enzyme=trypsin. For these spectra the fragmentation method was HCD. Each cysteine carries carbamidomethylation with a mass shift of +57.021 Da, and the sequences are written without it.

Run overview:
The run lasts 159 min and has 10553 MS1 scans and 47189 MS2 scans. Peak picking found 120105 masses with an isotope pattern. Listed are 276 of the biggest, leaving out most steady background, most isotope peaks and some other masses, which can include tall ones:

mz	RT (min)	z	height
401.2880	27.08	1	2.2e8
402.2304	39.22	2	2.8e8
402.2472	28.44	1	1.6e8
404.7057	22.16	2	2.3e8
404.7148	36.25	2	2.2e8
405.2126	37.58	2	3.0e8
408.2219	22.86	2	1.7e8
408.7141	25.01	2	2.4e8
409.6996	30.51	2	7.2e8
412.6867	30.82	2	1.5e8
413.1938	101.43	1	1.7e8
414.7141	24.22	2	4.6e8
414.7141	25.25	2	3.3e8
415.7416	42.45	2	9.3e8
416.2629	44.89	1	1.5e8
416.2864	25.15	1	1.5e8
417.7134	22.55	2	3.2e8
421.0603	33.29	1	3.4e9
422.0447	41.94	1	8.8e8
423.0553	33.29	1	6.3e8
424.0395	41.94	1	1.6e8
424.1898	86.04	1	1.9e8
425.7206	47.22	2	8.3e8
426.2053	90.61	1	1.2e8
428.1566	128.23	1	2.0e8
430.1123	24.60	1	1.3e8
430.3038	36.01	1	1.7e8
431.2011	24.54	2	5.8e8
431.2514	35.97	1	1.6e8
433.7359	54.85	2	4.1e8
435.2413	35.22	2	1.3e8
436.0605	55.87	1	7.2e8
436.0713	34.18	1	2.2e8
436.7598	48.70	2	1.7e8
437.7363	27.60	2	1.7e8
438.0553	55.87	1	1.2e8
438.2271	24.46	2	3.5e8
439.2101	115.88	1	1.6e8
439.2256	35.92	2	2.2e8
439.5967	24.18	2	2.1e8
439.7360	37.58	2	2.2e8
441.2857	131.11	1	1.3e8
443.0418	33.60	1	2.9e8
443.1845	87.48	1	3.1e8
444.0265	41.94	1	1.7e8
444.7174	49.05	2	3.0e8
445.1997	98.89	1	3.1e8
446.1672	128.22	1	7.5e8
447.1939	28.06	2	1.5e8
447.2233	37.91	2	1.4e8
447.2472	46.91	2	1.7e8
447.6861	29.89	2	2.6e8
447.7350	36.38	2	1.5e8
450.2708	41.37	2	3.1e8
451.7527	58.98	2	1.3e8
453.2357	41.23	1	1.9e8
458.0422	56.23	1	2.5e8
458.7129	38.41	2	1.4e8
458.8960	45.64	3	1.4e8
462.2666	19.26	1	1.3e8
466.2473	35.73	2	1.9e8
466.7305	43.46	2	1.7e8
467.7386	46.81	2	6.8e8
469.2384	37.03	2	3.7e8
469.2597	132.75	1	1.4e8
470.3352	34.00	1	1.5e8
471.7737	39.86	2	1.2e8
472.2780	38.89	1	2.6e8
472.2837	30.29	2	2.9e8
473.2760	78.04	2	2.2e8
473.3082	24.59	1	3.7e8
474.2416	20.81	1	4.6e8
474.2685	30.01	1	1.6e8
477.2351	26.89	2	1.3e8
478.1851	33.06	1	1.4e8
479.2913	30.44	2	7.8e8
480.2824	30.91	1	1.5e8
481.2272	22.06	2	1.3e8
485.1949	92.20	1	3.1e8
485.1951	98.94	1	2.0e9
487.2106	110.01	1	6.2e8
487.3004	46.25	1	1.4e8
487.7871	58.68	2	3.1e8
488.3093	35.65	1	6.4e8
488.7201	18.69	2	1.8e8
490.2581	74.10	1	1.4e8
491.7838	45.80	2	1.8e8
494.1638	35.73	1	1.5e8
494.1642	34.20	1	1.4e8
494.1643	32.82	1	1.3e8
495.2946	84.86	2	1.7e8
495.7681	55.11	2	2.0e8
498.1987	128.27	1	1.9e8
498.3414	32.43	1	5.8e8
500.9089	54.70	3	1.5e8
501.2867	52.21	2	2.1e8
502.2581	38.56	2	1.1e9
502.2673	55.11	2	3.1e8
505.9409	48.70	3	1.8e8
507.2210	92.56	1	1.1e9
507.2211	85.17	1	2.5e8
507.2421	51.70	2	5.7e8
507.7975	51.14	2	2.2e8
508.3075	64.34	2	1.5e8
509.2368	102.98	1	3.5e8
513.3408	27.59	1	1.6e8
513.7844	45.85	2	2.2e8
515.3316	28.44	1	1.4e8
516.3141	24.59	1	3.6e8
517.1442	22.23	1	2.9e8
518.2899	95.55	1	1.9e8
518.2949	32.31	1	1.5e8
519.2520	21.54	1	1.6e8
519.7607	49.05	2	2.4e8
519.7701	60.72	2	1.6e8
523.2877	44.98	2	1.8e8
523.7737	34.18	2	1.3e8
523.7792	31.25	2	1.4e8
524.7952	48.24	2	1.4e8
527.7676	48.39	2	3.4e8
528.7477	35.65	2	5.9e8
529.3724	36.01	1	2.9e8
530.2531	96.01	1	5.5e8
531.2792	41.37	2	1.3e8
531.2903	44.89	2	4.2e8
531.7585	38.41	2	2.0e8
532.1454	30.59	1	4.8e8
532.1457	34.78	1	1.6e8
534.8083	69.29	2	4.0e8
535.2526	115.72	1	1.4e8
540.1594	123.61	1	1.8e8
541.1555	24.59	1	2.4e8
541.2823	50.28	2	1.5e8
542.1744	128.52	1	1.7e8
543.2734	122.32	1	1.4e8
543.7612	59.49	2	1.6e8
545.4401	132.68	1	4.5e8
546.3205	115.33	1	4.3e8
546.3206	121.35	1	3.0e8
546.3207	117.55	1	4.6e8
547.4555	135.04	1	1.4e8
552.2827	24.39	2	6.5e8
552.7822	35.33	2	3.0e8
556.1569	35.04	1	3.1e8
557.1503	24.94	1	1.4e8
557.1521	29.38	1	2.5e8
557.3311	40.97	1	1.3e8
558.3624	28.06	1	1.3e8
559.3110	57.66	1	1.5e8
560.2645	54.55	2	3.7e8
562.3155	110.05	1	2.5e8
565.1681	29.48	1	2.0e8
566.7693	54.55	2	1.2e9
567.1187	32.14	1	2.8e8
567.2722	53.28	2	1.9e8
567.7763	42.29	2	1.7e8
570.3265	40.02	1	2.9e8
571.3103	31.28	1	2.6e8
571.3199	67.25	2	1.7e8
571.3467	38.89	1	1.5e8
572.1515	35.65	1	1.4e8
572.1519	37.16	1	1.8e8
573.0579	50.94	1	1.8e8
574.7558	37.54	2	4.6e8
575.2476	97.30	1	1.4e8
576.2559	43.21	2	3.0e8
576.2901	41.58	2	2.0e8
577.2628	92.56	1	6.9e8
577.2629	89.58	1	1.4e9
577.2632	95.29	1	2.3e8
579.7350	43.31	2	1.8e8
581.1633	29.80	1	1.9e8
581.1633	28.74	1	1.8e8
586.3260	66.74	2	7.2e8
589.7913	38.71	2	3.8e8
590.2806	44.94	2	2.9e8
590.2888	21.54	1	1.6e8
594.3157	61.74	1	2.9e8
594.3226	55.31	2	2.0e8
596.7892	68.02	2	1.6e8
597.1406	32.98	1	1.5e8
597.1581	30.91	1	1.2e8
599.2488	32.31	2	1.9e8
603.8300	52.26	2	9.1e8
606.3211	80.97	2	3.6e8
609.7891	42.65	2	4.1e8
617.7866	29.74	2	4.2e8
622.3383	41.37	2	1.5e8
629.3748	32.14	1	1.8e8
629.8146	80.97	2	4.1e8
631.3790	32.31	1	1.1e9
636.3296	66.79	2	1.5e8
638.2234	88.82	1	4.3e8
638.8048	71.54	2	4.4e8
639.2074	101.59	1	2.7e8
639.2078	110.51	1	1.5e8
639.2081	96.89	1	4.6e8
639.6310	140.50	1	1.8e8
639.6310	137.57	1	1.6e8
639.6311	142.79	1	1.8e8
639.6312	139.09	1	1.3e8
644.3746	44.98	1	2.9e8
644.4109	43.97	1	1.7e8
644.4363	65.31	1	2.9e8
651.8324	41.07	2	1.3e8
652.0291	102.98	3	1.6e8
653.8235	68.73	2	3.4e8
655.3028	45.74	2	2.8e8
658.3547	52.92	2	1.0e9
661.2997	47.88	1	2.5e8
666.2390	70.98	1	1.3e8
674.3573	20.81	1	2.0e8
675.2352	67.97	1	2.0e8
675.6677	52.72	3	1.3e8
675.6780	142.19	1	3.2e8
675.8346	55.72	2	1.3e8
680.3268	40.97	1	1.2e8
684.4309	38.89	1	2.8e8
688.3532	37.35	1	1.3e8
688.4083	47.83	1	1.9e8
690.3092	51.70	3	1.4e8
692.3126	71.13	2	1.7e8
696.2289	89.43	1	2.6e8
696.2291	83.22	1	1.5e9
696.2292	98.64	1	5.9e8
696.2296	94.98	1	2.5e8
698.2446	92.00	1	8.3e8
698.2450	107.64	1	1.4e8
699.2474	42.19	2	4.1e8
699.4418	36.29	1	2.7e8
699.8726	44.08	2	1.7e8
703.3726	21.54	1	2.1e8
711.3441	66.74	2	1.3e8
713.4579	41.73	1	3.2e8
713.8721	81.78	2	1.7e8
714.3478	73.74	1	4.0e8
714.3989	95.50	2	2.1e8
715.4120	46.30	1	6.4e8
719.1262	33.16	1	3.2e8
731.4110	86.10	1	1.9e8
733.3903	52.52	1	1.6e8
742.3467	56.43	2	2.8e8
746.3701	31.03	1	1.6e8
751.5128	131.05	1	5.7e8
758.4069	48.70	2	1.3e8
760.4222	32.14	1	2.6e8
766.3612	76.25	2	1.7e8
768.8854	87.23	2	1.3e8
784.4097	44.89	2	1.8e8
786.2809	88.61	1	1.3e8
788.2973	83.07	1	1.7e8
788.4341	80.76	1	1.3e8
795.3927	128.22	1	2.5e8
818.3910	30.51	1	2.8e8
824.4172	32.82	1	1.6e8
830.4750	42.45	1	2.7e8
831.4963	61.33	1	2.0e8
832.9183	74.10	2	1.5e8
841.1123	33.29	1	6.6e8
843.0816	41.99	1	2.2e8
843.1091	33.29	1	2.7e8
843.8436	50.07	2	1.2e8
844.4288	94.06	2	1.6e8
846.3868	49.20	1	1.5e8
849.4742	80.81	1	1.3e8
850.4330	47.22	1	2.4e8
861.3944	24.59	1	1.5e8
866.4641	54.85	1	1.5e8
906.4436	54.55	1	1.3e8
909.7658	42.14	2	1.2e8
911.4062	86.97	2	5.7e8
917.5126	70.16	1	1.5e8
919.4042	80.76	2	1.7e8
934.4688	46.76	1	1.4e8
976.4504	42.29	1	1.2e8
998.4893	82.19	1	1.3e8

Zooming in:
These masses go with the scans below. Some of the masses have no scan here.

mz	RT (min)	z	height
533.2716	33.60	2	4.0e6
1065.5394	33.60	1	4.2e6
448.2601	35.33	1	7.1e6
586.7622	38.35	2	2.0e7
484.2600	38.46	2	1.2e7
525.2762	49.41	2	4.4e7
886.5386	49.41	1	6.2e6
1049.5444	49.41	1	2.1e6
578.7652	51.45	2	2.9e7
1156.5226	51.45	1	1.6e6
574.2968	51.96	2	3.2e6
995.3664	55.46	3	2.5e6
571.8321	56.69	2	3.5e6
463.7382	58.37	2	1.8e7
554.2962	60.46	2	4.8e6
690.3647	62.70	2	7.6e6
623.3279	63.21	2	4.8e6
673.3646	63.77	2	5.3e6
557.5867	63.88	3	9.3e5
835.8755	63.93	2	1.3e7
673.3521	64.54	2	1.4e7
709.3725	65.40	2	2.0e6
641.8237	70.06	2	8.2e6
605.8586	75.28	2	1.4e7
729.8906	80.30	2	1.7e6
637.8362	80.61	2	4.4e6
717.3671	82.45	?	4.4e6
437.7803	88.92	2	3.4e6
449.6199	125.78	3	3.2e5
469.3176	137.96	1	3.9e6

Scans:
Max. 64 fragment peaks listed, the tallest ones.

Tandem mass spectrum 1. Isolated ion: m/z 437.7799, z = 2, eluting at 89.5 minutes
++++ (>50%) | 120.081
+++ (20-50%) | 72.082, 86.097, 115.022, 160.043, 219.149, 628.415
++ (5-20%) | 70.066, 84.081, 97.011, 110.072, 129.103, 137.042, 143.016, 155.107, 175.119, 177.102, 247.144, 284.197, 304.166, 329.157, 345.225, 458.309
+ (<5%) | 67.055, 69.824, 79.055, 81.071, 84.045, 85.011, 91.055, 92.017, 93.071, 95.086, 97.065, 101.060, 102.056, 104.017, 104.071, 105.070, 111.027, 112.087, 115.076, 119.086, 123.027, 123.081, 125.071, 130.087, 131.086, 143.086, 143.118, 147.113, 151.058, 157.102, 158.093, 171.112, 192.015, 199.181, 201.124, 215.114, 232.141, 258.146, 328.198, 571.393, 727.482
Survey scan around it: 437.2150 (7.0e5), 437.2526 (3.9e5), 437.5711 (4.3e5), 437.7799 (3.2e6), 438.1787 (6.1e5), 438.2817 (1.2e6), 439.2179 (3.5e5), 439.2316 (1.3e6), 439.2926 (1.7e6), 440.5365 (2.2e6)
Marked peaks:
175.119,y(1)
232.141,y(2)
345.225,y(3)
458.309,y(4)
571.393,y(5)
628.415,y(6)
727.482,y(7)
247.144,b(2)
304.166,b(3)
158.093,y(1)-NH3
215.114,y(2)-NH3
328.198,y(3)-NH3
219.149,a(2)
143.118,int(GL-CO)
171.112,int(GL)
284.197,int(GLI)
72.082,imm. V
86.097,imm. L/I
112.087,imm. R-NH3
120.081,imm. F
Proposed peptide: FVGLIIGR [toss-up]; else FVGLILGR [toss-up]

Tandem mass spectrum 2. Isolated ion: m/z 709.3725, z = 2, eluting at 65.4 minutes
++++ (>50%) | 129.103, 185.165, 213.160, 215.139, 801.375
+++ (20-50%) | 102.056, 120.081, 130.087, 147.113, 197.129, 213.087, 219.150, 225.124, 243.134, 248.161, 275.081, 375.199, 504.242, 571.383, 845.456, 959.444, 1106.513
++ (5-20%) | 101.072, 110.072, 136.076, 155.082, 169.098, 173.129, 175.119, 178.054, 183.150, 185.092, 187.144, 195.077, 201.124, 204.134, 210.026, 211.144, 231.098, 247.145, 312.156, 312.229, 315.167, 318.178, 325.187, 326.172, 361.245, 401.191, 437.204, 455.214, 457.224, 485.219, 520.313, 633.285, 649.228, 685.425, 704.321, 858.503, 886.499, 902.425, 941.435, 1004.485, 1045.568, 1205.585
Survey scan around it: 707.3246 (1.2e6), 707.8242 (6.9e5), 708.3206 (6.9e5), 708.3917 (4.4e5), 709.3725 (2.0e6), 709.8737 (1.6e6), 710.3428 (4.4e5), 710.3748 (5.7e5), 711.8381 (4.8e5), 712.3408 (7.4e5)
Marked peaks:
147.113,y(1)
204.134,y(2)
318.178,y(4)
375.199,y(5)
504.242,y(6)
633.285,y(7)
704.321,y(8)
801.375,y(9)
401.191,y(9)++
902.425,y(10)
959.444,y(11)
1106.513,y(12)
1205.585,y(13)
213.160,b(2)
312.229,b(3)
129.103,y(1)-H2O
130.087,y(1)-NH3
941.435,y(11)-H2O
185.165,a(2)
169.098,int(PA)
219.150,int(VF-CO)
247.145,int(VF)
102.056,imm. E
120.081,imm. F
Proposed peptide: IVVFGTPAEEGGGGK [near certain]

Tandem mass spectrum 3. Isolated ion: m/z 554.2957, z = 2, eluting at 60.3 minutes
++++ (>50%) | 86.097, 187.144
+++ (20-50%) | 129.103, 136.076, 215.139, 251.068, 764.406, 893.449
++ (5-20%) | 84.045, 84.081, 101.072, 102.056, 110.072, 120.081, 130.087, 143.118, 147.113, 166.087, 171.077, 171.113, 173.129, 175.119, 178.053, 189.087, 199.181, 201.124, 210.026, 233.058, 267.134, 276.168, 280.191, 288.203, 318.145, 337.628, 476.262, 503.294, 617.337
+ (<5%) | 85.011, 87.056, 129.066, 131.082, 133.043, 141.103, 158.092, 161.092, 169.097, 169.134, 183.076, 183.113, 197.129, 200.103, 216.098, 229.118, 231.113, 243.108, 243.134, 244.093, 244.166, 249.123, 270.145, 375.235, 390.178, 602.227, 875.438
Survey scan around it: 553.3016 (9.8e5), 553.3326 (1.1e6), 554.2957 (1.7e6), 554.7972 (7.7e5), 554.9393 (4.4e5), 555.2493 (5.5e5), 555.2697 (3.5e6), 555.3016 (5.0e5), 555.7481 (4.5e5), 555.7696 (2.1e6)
Marked peaks:
175.119,y(1)
276.168,y(2)
375.235,y(3)
503.294,y(4)
617.337,y(5)
764.406,y(6)
893.449,y(7)
215.139,b(2)
158.092,y(1)-NH3
875.438,y(7)-H2O
197.129,b(2)-H2O
187.144,a(2)
173.129,int(VT-CO)
183.113,int(VT-H2O)
201.124,int(VT)
243.108,int(NQ)
243.134,int(LE)
390.178,int(FNQ)
84.045,imm. E-H2O
86.097,imm. L/I
87.056,imm. N
101.072,imm. Q
102.056,imm. E
120.081,imm. F
Proposed peptide: TLEFNQVTR [near certain]

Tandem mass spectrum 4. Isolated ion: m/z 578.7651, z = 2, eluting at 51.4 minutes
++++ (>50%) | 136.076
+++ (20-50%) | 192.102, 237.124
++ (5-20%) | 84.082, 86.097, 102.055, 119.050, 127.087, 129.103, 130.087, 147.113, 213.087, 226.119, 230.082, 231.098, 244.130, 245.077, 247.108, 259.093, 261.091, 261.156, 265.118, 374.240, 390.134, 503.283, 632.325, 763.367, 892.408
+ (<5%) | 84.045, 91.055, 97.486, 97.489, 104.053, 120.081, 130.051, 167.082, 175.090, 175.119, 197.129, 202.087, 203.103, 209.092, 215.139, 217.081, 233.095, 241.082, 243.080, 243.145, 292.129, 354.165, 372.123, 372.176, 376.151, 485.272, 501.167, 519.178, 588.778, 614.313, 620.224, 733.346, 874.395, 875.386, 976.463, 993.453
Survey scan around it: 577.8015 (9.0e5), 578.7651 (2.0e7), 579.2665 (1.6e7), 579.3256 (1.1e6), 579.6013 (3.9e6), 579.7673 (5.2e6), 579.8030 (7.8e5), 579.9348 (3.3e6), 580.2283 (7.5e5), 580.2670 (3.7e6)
Marked peaks:
147.113,y(1)
261.156,y(2)
374.240,y(3)
503.283,y(4)
632.325,y(5)
763.367,y(6)
892.408,y(7)
993.453,y(8)
265.118,b(2)
129.103,y(1)-H2O
130.087,y(1)-NH3
243.145,y(2)-H2O
244.130,y(2)-NH3
485.272,y(4)-H2O
614.313,y(5)-H2O
874.395,y(7)-H2O
875.386,y(7)-NH3
247.108,b(2)-H2O
376.151,b(3)-H2O
237.124,a(2)
203.103,int(TE-CO)
213.087,int(TE-H2O)
231.098,int(TE)
233.095,int(EM-CO)
241.082,int(EE-H2O)
243.080,int(EM-H2O)
259.093,int(EE)
261.091,int(EM)
354.165,int(EEL-H2O)
372.123,int(EME-H2O)
372.176,int(EEL)
390.134,int(EME)
519.178,int(EMEE)
84.045,imm. E-H2O
84.082,imm. K-NH3
86.097,imm. L/I
102.055,imm. E
104.053,imm. M
136.076,imm. Y
Proposed peptide: YTEMEELNK [near certain]

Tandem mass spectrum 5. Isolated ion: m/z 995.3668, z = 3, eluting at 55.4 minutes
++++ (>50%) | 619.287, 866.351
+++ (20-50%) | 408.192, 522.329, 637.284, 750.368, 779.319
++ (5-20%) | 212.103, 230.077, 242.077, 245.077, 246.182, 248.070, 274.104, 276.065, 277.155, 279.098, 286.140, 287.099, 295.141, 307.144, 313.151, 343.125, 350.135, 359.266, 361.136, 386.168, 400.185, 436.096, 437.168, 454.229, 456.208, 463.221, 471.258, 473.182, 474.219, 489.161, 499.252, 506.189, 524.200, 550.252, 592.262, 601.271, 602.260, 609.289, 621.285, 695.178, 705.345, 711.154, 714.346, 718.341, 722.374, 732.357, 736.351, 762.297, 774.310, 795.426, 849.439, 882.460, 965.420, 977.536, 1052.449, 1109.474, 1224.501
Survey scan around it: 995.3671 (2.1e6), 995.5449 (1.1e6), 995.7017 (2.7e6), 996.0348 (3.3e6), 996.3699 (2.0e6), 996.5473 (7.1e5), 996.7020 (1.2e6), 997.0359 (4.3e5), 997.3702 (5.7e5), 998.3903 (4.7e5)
Marked peaks:
307.144,y(2)
408.192,y(3)
619.287,y(5)
779.319,y(6)
866.351,y(7)
965.420,y(8)
1052.449,y(9)
1109.474,y(10)
1224.501,y(11)
386.168,b(4)
499.252,b(5)
774.310,b(7)
602.260,y(5)-NH3
762.297,y(6)-NH3
471.258,a(5)
286.140,int(DGL)
287.099,int(NDG)
295.141,int(PNT-H2O)
313.151,int(PNT)
400.185,int(NDGL)
436.096,int(CDC)
473.182,int(CPNT)
Proposed peptide: VNDGLCDCCDGSDEYDGSVSCPNTCK [very likely]

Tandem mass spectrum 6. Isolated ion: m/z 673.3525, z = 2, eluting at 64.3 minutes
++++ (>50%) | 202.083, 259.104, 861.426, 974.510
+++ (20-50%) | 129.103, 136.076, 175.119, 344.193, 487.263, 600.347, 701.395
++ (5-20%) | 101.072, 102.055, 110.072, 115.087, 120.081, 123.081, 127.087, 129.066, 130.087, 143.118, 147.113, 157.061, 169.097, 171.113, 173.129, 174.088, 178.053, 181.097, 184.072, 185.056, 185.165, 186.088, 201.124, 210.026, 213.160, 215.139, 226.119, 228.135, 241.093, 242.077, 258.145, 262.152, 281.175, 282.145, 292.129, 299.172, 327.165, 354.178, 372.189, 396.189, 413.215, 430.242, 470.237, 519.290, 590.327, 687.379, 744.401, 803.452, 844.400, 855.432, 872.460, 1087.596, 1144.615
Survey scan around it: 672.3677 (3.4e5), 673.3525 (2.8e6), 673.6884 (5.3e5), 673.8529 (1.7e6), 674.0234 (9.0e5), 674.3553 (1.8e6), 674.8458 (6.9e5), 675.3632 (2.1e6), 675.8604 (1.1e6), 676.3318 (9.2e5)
Marked peaks:
175.119,y(1)
262.152,y(2)
430.242,y(4)
487.263,y(5)
600.347,y(6)
701.395,y(7)
861.426,y(8)
974.510,y(9)
1087.596,y(10)
1144.615,y(11)
202.083,b(2)
259.104,b(3)
372.189,b(4)
413.215,y(4)-NH3
470.237,y(5)-NH3
844.400,y(8)-NH3
184.072,b(2)-H2O
185.056,b(2)-NH3
241.093,b(3)-H2O
242.077,b(3)-NH3
354.178,b(4)-H2O
174.088,a(2)
344.193,a(4)
143.118,int(GL-CO)
169.097,int(PA)
171.113,int(GL)
215.139,int(TL)
226.119,int(GPA)
258.145,int(SGL)
Proposed peptide: NSGLICTLGPASR [near certain]

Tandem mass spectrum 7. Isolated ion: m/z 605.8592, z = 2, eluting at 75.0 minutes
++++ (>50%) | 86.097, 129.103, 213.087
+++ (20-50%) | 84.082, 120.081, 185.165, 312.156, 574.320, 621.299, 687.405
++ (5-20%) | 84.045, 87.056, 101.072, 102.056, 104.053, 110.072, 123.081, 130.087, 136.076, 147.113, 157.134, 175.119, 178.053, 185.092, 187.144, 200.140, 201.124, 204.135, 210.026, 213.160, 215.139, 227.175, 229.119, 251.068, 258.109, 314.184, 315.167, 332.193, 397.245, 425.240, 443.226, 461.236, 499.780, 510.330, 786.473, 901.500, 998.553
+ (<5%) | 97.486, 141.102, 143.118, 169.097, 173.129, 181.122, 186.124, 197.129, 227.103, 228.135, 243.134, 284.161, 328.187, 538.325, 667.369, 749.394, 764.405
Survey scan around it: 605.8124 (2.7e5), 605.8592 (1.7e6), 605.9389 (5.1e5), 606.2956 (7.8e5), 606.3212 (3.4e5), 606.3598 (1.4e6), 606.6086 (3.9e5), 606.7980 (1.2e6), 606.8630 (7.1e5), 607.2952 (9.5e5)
Marked peaks:
147.113,y(1)
204.135,y(2)
332.193,y(3)
461.236,y(4)
574.320,y(5)
687.405,y(6)
786.473,y(7)
901.500,y(8)
998.553,y(9)
499.780,y(9)++
213.160,b(2)
425.240,b(4)
129.103,y(1)-H2O
130.087,y(1)-NH3
186.124,y(2)-H2O
314.184,y(3)-H2O
315.167,y(3)-NH3
443.226,y(4)-H2O
185.165,a(2)
397.245,a(4)
185.092,int(PD-CO)
197.129,int(VP)
213.087,int(PD)
215.139,int(LE-CO)
227.175,int(LL)
243.134,int(LE)
258.109,int(EQ)
312.156,int(VPD)
328.187,int(DVL)
538.325,int(PDVLL)
667.369,int(PDVLLE)
84.045,imm. E-H2O
84.082,imm. K-NH3
86.097,imm. L/I
101.072,imm. Q
102.056,imm. E
Proposed peptide: IVPDVLLEQGK [near certain]

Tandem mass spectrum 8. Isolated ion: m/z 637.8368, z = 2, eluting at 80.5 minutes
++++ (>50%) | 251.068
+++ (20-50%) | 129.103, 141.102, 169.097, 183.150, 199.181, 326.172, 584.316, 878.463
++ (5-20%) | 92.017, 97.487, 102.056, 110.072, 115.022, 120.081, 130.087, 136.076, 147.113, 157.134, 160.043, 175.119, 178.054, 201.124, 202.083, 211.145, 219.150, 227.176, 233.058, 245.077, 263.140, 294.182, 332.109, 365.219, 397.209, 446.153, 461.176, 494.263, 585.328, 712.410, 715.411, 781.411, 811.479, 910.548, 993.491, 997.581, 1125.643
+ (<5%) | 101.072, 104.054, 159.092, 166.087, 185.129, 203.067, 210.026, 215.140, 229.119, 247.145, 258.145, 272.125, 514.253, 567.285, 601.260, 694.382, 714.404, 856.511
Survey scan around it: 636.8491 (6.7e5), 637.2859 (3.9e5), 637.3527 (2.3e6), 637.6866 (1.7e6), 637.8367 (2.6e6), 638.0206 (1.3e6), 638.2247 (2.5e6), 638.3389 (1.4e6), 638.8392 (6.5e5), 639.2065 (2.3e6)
Marked peaks:
147.113,y(1)
294.182,y(2)
365.219,y(3)
694.382,y(6)
878.463,y(8)
993.491,y(9)
169.097,b(2)
397.209,b(4)
494.263,b(5)
781.411,b(8)
129.103,y(1)-H2O
130.087,y(1)-NH3
141.102,a(2)
272.125,int(PSS)
326.172,int(PLD)
514.253,int(PSSLE)
102.056,imm. E
120.081,imm. F
Proposed peptide: APLDPSSLEAFK [near certain]

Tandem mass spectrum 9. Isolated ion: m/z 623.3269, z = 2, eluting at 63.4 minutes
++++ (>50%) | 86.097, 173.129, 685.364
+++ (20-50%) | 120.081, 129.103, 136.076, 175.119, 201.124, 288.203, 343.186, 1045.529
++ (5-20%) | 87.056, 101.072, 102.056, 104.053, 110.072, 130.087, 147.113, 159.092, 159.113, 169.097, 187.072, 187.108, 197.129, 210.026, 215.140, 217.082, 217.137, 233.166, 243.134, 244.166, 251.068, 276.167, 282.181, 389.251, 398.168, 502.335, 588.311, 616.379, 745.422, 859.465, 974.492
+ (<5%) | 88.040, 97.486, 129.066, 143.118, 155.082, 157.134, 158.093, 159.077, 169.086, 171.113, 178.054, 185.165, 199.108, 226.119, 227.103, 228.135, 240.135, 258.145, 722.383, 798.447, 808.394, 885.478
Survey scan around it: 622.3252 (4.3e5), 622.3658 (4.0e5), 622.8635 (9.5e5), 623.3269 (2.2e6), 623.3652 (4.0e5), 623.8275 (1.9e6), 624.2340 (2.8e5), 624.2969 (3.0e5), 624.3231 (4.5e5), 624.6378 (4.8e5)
Marked peaks:
175.119,y(1)
276.167,y(2)
389.251,y(3)
502.335,y(4)
616.379,y(5)
745.422,y(6)
859.465,y(7)
974.492,y(8)
1045.529,y(9)
201.124,b(2)
158.093,y(1)-NH3
173.129,a(2)
244.166,a(3)
159.077,int(AD-CO)
187.072,int(AD)
197.129,int(LT-H2O)
215.140,int(LT)
228.135,int(NI)
86.097,imm. L/I
87.056,imm. N
88.040,imm. D
102.056,imm. E
Proposed peptide: SLADNENILTR [near certain]

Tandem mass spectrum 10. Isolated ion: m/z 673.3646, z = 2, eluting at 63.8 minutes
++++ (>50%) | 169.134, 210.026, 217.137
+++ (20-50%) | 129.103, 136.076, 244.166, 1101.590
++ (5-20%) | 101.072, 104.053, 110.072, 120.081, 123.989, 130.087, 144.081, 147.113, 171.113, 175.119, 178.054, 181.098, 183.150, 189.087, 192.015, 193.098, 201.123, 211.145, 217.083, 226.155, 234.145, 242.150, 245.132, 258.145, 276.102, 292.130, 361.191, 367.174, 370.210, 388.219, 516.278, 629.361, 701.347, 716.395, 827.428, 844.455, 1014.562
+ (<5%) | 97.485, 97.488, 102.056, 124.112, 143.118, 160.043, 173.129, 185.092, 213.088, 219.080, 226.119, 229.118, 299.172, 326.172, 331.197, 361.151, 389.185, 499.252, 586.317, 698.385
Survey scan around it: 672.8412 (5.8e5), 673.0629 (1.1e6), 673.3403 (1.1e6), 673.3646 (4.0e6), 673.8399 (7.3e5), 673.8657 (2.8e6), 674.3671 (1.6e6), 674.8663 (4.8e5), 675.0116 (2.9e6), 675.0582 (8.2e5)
Marked peaks:
147.113,y(1)
244.166,y(2)
331.197,y(3)
388.219,y(4)
516.278,y(5)
629.361,y(6)
716.395,y(7)
844.455,y(8)
1014.562,y(10)
1101.590,y(11)
245.132,b(2)
389.185,b(4)
129.103,y(1)-H2O
130.087,y(1)-NH3
226.155,y(2)-H2O
370.210,y(4)-H2O
499.252,y(5)-NH3
698.385,y(7)-H2O
827.428,y(8)-NH3
217.137,a(2)
361.191,a(4)
258.145,int(SGL)
276.102,int(MSG)
299.172,int(GLQ)
101.072,imm. Q
104.053,imm. M
Proposed peptide: IMSGLQSLQGSPK [near certain]

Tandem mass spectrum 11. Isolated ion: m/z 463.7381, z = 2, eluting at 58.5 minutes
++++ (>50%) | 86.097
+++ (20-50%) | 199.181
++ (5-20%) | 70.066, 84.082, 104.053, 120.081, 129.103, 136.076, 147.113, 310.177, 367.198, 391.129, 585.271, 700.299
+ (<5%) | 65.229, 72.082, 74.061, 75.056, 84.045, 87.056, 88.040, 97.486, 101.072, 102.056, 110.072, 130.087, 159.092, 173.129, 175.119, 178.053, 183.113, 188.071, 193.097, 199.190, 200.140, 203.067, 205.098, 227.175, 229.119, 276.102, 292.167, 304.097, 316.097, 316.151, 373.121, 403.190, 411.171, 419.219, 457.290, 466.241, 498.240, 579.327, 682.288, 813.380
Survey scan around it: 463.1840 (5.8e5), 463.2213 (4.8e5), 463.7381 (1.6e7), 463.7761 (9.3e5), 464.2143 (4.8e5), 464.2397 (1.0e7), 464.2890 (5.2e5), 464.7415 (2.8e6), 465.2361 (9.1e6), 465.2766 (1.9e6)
Marked peaks:
147.113,y(1)
310.177,y(2)
367.198,y(3)
498.240,y(4)
585.271,y(5)
700.299,y(6)
813.380,y(7)
227.175,b(2)
129.103,y(1)-H2O
130.087,y(1)-NH3
292.167,y(2)-H2O
682.288,y(6)-H2O
199.181,a(2)
203.067,int(DS)
229.119,int(LD)
276.102,int(SMG)
316.151,int(LDS)
391.129,int(DSMG)
84.082,imm. K-NH3
86.097,imm. L/I
88.040,imm. D
104.053,imm. M
136.076,imm. Y
Proposed peptide: LLDSMGYK [near certain]

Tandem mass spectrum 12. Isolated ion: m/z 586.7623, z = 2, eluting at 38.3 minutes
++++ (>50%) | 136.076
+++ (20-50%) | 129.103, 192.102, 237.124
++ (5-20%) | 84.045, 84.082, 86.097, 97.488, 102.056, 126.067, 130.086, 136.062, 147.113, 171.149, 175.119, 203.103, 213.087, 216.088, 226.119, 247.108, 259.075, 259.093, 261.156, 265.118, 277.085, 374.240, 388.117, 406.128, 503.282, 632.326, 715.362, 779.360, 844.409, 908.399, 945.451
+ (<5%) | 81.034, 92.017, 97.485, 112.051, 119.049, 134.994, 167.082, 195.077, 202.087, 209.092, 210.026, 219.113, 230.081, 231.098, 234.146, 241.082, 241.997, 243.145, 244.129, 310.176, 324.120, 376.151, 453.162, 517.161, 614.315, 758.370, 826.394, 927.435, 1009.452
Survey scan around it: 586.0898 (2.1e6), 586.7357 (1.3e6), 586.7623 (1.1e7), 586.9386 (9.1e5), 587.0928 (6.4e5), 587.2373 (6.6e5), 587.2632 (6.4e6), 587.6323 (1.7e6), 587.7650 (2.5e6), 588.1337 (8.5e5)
Relative to scan 4, this peptide measures about 15.99 Da heavier. Recurring here: that scan's b(2), y(1), y(2), y(3), y(4) and y(5). Shifted by that mass: that scan's y(6) to 779.360, y(7) to 908.399, y(8) to 1009.452.
Marked peaks:
147.113,y(1)
261.156,y(2)
374.240,y(3)
503.282,y(4)
632.326,y(5)
779.360,y(6)
908.399,y(7)
1009.452,y(8)
265.118,b(2)
129.103,y(1)-H2O
130.086,y(1)-NH3
243.145,y(2)-H2O
244.129,y(2)-NH3
614.315,y(5)-H2O
715.362,y(6)-CH4SO
844.409,y(7)-CH4SO
945.451,y(8)-CH4SO
247.108,b(2)-H2O
376.151,b(3)-H2O
237.124,a(2)
203.103,int(TE-CO)
213.087,int(TE-H2O)
231.098,int(TE)
241.082,int(EE-H2O)
259.075,int(EM[Oxidation]-H2O)
259.093,int(EE)
277.085,int(EM[Oxidation])
388.117,int(EM[Oxidation]E-H2O)
406.128,int(EM[Oxidation]E)
84.045,imm. E-H2O
84.082,imm. K-NH3
86.097,imm. L/I
102.056,imm. E
136.076,imm. Y
Proposed peptide: YTEM[Oxidation]EELNK [near certain]

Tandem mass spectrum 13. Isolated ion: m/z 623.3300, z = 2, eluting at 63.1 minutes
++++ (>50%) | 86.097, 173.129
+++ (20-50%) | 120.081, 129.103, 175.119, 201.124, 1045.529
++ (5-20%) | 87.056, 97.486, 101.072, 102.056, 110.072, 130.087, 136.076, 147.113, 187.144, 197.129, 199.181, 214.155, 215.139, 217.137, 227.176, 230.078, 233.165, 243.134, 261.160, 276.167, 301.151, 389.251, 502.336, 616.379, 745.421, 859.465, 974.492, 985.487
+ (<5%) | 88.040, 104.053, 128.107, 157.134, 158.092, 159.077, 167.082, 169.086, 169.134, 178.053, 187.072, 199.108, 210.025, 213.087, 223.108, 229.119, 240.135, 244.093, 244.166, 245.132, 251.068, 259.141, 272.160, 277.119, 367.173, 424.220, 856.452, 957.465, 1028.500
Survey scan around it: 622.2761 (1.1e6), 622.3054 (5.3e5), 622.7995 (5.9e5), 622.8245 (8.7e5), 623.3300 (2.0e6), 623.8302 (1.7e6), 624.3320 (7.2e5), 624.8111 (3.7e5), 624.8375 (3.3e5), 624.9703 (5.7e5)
Same precursor as scan 9 and at about the same time. Shared peaks include that scan's y(2), y(3), y(4), y(5), y(6), y(7), y(8) and y(9).
Marked peaks:
175.119,y(1)
276.167,y(2)
389.251,y(3)
502.336,y(4)
616.379,y(5)
745.421,y(6)
859.465,y(7)
974.492,y(8)
1045.529,y(9)
201.124,b(2)
272.160,b(3)
158.092,y(1)-NH3
259.141,y(2)-NH3
957.465,y(8)-NH3
1028.500,y(9)-NH3
173.129,a(2)
244.166,a(3)
159.077,int(AD-CO)
187.072,int(AD)
187.144,int(LT-CO)
197.129,int(LT-H2O)
199.181,int(IL-CO)
215.139,int(LT)
227.176,int(IL)
230.078,int(DN)
244.093,int(NE)
86.097,imm. L/I
87.056,imm. N
88.040,imm. D
102.056,imm. E
Proposed peptide: SLADNENILTR [near certain]

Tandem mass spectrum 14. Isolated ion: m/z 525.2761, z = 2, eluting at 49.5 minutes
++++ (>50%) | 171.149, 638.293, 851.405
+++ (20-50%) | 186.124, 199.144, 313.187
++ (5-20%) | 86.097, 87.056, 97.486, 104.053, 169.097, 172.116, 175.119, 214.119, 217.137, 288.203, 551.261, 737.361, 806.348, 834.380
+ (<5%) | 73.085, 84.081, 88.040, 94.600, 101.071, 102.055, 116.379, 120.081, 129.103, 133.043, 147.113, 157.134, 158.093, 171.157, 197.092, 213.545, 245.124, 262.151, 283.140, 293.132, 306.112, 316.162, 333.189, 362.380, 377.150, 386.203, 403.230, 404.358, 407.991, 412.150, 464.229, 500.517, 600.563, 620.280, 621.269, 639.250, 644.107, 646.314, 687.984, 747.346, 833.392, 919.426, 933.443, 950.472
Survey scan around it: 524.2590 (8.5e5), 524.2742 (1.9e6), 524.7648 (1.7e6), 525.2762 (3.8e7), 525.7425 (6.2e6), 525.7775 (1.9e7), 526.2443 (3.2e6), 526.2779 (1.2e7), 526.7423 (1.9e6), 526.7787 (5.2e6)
Marked peaks:
175.119,y(1)
262.151,y(2)
333.189,y(3)
464.229,y(4)
551.261,y(5)
638.293,y(6)
737.361,y(7)
851.405,y(8)
950.472,y(9)
199.144,b(2)
313.187,b(3)
158.093,y(1)-NH3
245.124,y(2)-NH3
316.162,y(3)-NH3
620.280,y(6)-H2O
621.269,y(6)-NH3
833.392,y(8)-H2O
834.380,y(8)-NH3
933.443,y(9)-NH3
171.149,a(2)
186.124,int(VN-CO)
214.119,int(VN)
306.112,int(SSM)
377.150,int(SSMA)
87.056,imm. N
104.053,imm. M
Proposed peptide: VVNVSSMASR [near certain]

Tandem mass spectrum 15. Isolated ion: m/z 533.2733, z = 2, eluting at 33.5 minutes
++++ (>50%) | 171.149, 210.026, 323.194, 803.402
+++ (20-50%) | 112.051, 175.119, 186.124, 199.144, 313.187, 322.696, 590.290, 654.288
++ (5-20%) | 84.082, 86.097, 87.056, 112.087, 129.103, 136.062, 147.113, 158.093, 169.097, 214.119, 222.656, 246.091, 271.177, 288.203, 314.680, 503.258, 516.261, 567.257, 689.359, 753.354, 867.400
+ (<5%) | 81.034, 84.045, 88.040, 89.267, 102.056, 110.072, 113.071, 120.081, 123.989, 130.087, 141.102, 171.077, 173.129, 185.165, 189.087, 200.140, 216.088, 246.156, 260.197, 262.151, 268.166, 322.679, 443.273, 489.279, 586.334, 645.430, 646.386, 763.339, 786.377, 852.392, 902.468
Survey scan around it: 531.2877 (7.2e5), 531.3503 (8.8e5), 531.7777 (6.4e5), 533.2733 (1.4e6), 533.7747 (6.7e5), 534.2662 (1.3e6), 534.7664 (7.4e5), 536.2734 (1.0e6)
Compared with scan 14, this peptide measures about 15.99 Da heavier. Shared peaks include that scan's b(2), b(3), y(1) and y(2). Moved by the same mass: that scan's y(5) to 567.257, y(6) to 654.288, y(7) to 753.354, y(8) to 867.400.
Marked peaks:
175.119,y(1)
262.151,y(2)
567.257,y(5)
654.288,y(6)
753.354,y(7)
867.400,y(8)
199.144,b(2)
313.187,b(3)
158.093,y(1)-NH3
503.258,y(5)-CH4SO
590.290,y(6)-CH4SO
689.359,y(7)-CH4SO
803.402,y(8)-CH4SO
902.468,y(9)-CH4SO
786.377,b(8)-H2O
171.149,a(2)
87.056,imm. N
112.087,imm. R-NH3
Proposed peptide: VVNVSSM[Oxidation]ASR [near certain]

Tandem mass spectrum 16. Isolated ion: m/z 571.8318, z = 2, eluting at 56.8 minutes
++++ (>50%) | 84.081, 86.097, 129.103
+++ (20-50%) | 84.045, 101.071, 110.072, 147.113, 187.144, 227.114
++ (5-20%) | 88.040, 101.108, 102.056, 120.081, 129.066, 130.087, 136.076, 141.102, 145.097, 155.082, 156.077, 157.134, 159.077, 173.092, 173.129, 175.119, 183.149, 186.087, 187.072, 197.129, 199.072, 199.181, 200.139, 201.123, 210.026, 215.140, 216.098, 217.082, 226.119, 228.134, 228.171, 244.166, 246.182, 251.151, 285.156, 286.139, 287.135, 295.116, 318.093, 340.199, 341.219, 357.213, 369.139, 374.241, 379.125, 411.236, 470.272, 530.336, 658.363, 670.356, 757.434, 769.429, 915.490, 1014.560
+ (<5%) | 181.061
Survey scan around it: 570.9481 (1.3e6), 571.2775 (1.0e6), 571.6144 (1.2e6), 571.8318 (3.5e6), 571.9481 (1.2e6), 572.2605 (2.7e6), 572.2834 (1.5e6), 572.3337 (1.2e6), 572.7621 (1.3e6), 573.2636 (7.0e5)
Marked peaks:
147.113,y(1)
246.182,y(2)
374.241,y(3)
530.336,y(5)
915.490,y(9)
1014.560,y(10)
228.171,b(2)
670.356,b(7)
769.429,b(8)
129.103,y(1)-H2O
130.087,y(1)-NH3
357.213,y(3)-NH3
101.108,a(1)
84.045,imm. Q-NH3
84.081,imm. K-NH3
88.040,imm. D
101.071,imm. Q
Proposed peptide: KVGDNVGVQVK [very likely]

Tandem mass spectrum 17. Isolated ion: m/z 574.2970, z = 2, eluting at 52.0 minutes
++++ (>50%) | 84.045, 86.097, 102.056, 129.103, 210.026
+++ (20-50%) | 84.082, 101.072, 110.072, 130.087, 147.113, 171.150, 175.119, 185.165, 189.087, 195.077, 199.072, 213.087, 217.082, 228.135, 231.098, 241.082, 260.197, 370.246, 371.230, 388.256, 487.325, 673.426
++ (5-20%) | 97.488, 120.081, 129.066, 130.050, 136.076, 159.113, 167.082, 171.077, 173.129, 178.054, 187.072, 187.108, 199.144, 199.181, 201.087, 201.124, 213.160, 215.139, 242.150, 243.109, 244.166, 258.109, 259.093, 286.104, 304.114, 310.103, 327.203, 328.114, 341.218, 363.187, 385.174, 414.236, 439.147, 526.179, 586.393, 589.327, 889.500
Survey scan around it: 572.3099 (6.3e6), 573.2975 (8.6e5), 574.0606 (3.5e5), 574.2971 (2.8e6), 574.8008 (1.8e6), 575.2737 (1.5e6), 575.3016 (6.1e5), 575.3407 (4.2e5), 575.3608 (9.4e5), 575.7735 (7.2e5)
Marked peaks:
147.113,y(1)
260.197,y(2)
388.256,y(3)
487.325,y(4)
586.393,y(5)
673.426,y(6)
889.500,y(8)
259.093,b(2)
129.103,y(1)-H2O
130.087,y(1)-NH3
370.246,y(3)-H2O
371.230,y(3)-NH3
241.082,b(2)-H2O
328.114,b(3)-H2O
102.056,a(1)
231.098,a(2)
286.104,int(SES-H2O)
304.114,int(SES)
327.203,int(VVQ)
341.218,int(VQL)
414.236,int(SVVQ)
84.045,imm. E-H2O
84.082,imm. K-NH3
86.097,imm. L/I
101.072,imm. Q
Proposed peptide: EESESVVQLK [near certain]

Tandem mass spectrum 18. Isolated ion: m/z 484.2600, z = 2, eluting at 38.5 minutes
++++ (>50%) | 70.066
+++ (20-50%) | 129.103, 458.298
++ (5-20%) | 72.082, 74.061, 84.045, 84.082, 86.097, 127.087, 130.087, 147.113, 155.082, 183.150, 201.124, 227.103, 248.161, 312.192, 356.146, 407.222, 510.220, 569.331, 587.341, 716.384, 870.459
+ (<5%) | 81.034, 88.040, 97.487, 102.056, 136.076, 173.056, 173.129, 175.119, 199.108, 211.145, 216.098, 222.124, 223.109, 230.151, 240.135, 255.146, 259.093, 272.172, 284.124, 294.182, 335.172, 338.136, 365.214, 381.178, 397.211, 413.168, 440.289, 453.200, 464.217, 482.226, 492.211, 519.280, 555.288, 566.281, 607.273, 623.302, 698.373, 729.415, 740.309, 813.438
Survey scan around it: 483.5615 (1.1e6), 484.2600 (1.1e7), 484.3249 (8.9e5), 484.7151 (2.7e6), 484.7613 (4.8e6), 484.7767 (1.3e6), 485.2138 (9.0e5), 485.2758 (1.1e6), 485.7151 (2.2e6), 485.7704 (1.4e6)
Marked peaks:
147.113,y(1)
248.161,y(2)
458.298,y(4)
587.341,y(5)
716.384,y(6)
813.438,y(7)
407.222,y(7)++
870.459,y(8)
155.082,b(2)
381.178,b(4)
510.220,b(5)
607.273,b(6)
129.103,y(1)-H2O
130.087,y(1)-NH3
230.151,y(2)-H2O
440.289,y(4)-H2O
569.331,y(5)-H2O
698.373,y(6)-H2O
492.211,b(5)-H2O
127.087,a(2)
482.226,a(5)
183.150,int(PI-CO)
199.108,int(PE-CO)
211.145,int(PI)
227.103,int(PE)
259.093,int(EE)
284.124,int(GPE)
294.182,int(PIT-H2O)
312.192,int(PIT)
338.136,int(PEE-H2O)
356.146,int(PEE)
413.168,int(GPEE)
453.200,int(PEEP)
566.281,int(PEEPI)
70.066,imm. P
74.061,imm. T
84.045,imm. E-H2O
84.082,imm. K-NH3
86.097,imm. L/I
102.056,imm. E
Proposed peptide: PGPEEPITK [near certain]

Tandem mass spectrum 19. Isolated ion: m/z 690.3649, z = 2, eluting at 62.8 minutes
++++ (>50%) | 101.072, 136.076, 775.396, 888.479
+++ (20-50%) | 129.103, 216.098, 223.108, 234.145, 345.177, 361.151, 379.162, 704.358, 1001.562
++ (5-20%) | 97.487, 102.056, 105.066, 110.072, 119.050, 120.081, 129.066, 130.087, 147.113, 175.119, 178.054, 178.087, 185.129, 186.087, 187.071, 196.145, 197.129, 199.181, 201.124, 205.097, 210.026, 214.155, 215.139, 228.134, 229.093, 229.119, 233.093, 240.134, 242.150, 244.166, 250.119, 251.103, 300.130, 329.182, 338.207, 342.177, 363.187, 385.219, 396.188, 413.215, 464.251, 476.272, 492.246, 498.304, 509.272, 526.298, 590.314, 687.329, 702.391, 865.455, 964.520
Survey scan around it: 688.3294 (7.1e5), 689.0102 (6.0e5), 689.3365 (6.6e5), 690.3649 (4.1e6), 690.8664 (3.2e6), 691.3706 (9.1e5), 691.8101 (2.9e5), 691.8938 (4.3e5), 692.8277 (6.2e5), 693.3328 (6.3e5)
Marked peaks:
147.113,y(1)
234.145,y(2)
363.187,y(3)
476.272,y(4)
590.314,y(5)
704.358,y(6)
775.396,y(7)
888.479,y(8)
1001.562,y(9)
251.103,b(2)
379.162,b(3)
492.246,b(4)
129.103,y(1)-H2O
130.087,y(1)-NH3
345.177,y(3)-H2O
687.329,y(6)-NH3
233.093,b(2)-H2O
361.151,b(3)-H2O
223.108,a(2)
464.251,a(4)
185.129,int(LA)
186.087,int(AN)
214.155,int(QI-CO)
216.098,int(SQ)
228.134,int(NL)
229.093,int(NN)
242.150,int(QI)
300.130,int(ANN)
329.182,int(SQI)
342.177,int(NNL)
413.215,int(LANN)
101.072,imm. Q
102.056,imm. E
136.076,imm. Y
Proposed peptide: YSQILANNLESK [near certain]

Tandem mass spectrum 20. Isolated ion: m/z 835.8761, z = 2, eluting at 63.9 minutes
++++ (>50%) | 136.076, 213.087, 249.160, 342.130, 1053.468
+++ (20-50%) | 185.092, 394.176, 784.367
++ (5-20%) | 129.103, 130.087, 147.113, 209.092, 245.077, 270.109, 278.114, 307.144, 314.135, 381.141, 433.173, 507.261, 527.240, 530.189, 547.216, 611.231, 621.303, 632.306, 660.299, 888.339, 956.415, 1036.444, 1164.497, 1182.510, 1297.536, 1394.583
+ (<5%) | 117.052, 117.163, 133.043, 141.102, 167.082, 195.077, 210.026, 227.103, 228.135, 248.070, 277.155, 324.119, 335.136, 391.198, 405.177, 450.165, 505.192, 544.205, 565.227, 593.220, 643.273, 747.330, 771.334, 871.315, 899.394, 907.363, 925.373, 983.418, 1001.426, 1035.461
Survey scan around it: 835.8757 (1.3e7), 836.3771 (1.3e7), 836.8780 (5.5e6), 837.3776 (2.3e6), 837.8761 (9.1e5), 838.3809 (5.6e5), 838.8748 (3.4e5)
Marked peaks:
147.113,y(1)
307.144,y(2)
394.176,y(3)
507.261,y(4)
621.303,y(5)
784.367,y(6)
899.394,y(7)
956.415,y(8)
1053.468,y(9)
527.240,y(9)++
1182.510,y(10)
129.103,y(1)-H2O
130.087,y(1)-NH3
1035.461,y(9)-H2O
1036.444,y(9)-NH3
270.109,int(PGD)
391.198,int(YNI)
433.173,int(PGDY)
450.165,int(GDYN)
547.216,int(PGDYN)
660.299,int(PGDYNI)
133.043,imm. C(cam)
136.076,imm. Y
Proposed peptide: YVPEEPGDYNISCK [near certain]

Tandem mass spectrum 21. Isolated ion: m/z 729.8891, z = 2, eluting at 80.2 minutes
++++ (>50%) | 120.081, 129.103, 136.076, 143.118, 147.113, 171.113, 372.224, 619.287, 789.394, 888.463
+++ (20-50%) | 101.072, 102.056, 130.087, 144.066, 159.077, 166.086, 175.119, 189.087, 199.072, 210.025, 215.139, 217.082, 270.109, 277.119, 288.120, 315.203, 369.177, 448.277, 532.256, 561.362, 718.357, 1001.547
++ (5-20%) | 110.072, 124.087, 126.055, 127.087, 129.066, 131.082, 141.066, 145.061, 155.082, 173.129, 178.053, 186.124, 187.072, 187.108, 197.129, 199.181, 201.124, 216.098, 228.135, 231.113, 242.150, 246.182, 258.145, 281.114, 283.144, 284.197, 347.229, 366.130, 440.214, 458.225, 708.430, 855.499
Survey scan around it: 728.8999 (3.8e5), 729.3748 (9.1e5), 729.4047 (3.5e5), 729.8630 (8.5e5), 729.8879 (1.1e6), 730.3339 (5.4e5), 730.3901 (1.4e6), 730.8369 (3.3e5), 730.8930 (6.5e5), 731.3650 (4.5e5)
Marked peaks:
147.113,y(1)
315.203,y(3)
372.224,y(4)
532.256,y(5)
619.287,y(6)
718.357,y(7)
789.394,y(8)
888.463,y(9)
1001.547,y(10)
171.113,b(2)
242.150,b(3)
458.225,b(5)
129.103,y(1)-H2O
130.087,y(1)-NH3
201.124,y(2)-NH3
440.214,b(5)-H2O
143.118,a(2)
127.087,int(GP-CO)
131.082,int(AS-CO)
141.066,int(AS-H2O)
155.082,int(GP)
159.077,int(AS)
187.108,int(VS)
258.145,int(AVS)
270.109,int(ASE-H2O)
284.197,int(IVA)
288.120,int(ASE)
102.056,imm. E
Proposed peptide: GIASEIVAVSCGPAK [near certain]
Likely interfering peptide: DTNGSQFFITTVK, charge 2, m/z 729.37; its peaks: b(2) 217.082, y(2) 246.182, y(3) 347.229, y(4) 448.277, y(5) 561.362, y(6) 708.430, y(7) 855.499

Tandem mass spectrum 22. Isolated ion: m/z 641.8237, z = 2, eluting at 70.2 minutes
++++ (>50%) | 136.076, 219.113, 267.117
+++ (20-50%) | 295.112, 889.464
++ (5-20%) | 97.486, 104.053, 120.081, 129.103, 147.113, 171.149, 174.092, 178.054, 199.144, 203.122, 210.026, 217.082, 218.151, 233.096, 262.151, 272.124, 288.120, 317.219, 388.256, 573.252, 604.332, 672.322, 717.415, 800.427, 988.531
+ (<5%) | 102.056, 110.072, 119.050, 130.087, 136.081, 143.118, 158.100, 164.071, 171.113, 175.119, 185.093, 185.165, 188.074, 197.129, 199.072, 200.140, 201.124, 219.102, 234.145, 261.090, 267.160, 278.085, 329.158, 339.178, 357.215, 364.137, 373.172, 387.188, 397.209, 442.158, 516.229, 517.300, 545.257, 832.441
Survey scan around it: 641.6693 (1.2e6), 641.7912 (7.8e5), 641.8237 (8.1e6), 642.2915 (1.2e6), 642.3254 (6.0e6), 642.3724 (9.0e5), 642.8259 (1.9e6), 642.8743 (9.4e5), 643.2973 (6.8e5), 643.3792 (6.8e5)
Marked peaks:
147.113,y(1)
218.151,y(2)
317.219,y(3)
388.256,y(4)
517.300,y(5)
604.332,y(6)
717.415,y(7)
832.441,y(8)
889.464,y(9)
988.531,y(10)
295.112,b(2)
129.103,y(1)-H2O
130.087,y(1)-NH3
200.140,y(2)-H2O
201.124,y(2)-NH3
267.117,a(2)
143.118,int(AV-CO)
171.113,int(AV)
199.072,int(SE-H2O)
217.082,int(SE)
272.124,int(VGD)
288.120,int(SEA)
373.172,int(GDIS)
387.188,int(SEAV)
102.056,imm. E
104.053,imm. M
136.076,imm. Y
Proposed peptide: YMVGDISEAVAK [near certain]

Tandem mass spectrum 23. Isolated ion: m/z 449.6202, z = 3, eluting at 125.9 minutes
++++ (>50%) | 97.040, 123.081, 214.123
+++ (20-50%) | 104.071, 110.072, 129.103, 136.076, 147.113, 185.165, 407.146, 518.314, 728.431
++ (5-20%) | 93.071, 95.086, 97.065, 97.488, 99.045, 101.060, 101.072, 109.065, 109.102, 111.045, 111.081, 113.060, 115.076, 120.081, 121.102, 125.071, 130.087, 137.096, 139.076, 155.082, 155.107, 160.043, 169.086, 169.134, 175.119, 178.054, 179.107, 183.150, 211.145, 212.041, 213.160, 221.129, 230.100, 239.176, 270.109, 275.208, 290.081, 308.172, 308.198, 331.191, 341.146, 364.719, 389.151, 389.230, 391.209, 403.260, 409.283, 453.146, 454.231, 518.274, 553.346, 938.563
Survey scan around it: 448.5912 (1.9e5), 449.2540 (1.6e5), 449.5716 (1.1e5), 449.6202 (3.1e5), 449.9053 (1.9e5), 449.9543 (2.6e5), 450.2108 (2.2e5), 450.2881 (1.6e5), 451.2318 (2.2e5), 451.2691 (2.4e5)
Marked peaks:
147.113,y(1)
275.208,y(2)
728.431,y(7)
364.719,y(7)++
938.563,y(9)
518.314,y(10)++
213.160,b(2)
409.283,b(4)
129.103,y(1)-H2O
130.087,y(1)-NH3
185.165,a(2)
Proposed peptide: IVVPPLPGDALKK [near certain]

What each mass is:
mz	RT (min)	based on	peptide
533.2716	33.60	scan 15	VVNVSSM[Oxidation]ASR
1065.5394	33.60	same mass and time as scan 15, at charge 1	VVNVSSM[Oxidation]ASR
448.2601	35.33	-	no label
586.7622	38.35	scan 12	YTEM[Oxidation]EELNK
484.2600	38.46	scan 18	PGPEEPITK
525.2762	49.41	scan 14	VVNVSSMASR
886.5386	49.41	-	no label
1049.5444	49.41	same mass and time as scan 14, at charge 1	VVNVSSMASR
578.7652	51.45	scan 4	YTEMEELNK
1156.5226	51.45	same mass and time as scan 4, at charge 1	YTEMEELNK
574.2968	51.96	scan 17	EESESVVQLK
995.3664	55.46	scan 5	VNDGLCDCCDGSDEYDGSVSCPNTCK
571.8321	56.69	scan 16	KVGDNVGVQVK
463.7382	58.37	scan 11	LLDSMGYK
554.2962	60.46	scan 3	TLEFNQVTR
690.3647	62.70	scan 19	YSQILANNLESK
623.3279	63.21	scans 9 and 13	SLADNENILTR
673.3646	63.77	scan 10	IMSGLQSLQGSPK
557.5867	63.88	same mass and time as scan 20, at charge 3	YVPEEPGDYNISCK
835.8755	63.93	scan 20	YVPEEPGDYNISCK
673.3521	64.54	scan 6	NSGLICTLGPASR
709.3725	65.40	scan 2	IVVFGTPAEEGGGGK
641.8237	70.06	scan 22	YMVGDISEAVAK
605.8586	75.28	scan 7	IVPDVLLEQGK
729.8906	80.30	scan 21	GIASEIVAVSCGPAK
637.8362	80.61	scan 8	APLDPSSLEAFK
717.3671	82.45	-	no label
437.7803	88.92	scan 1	FVGLIIGR (I or L uncertain)
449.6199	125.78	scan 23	IVVPPLPGDALKK
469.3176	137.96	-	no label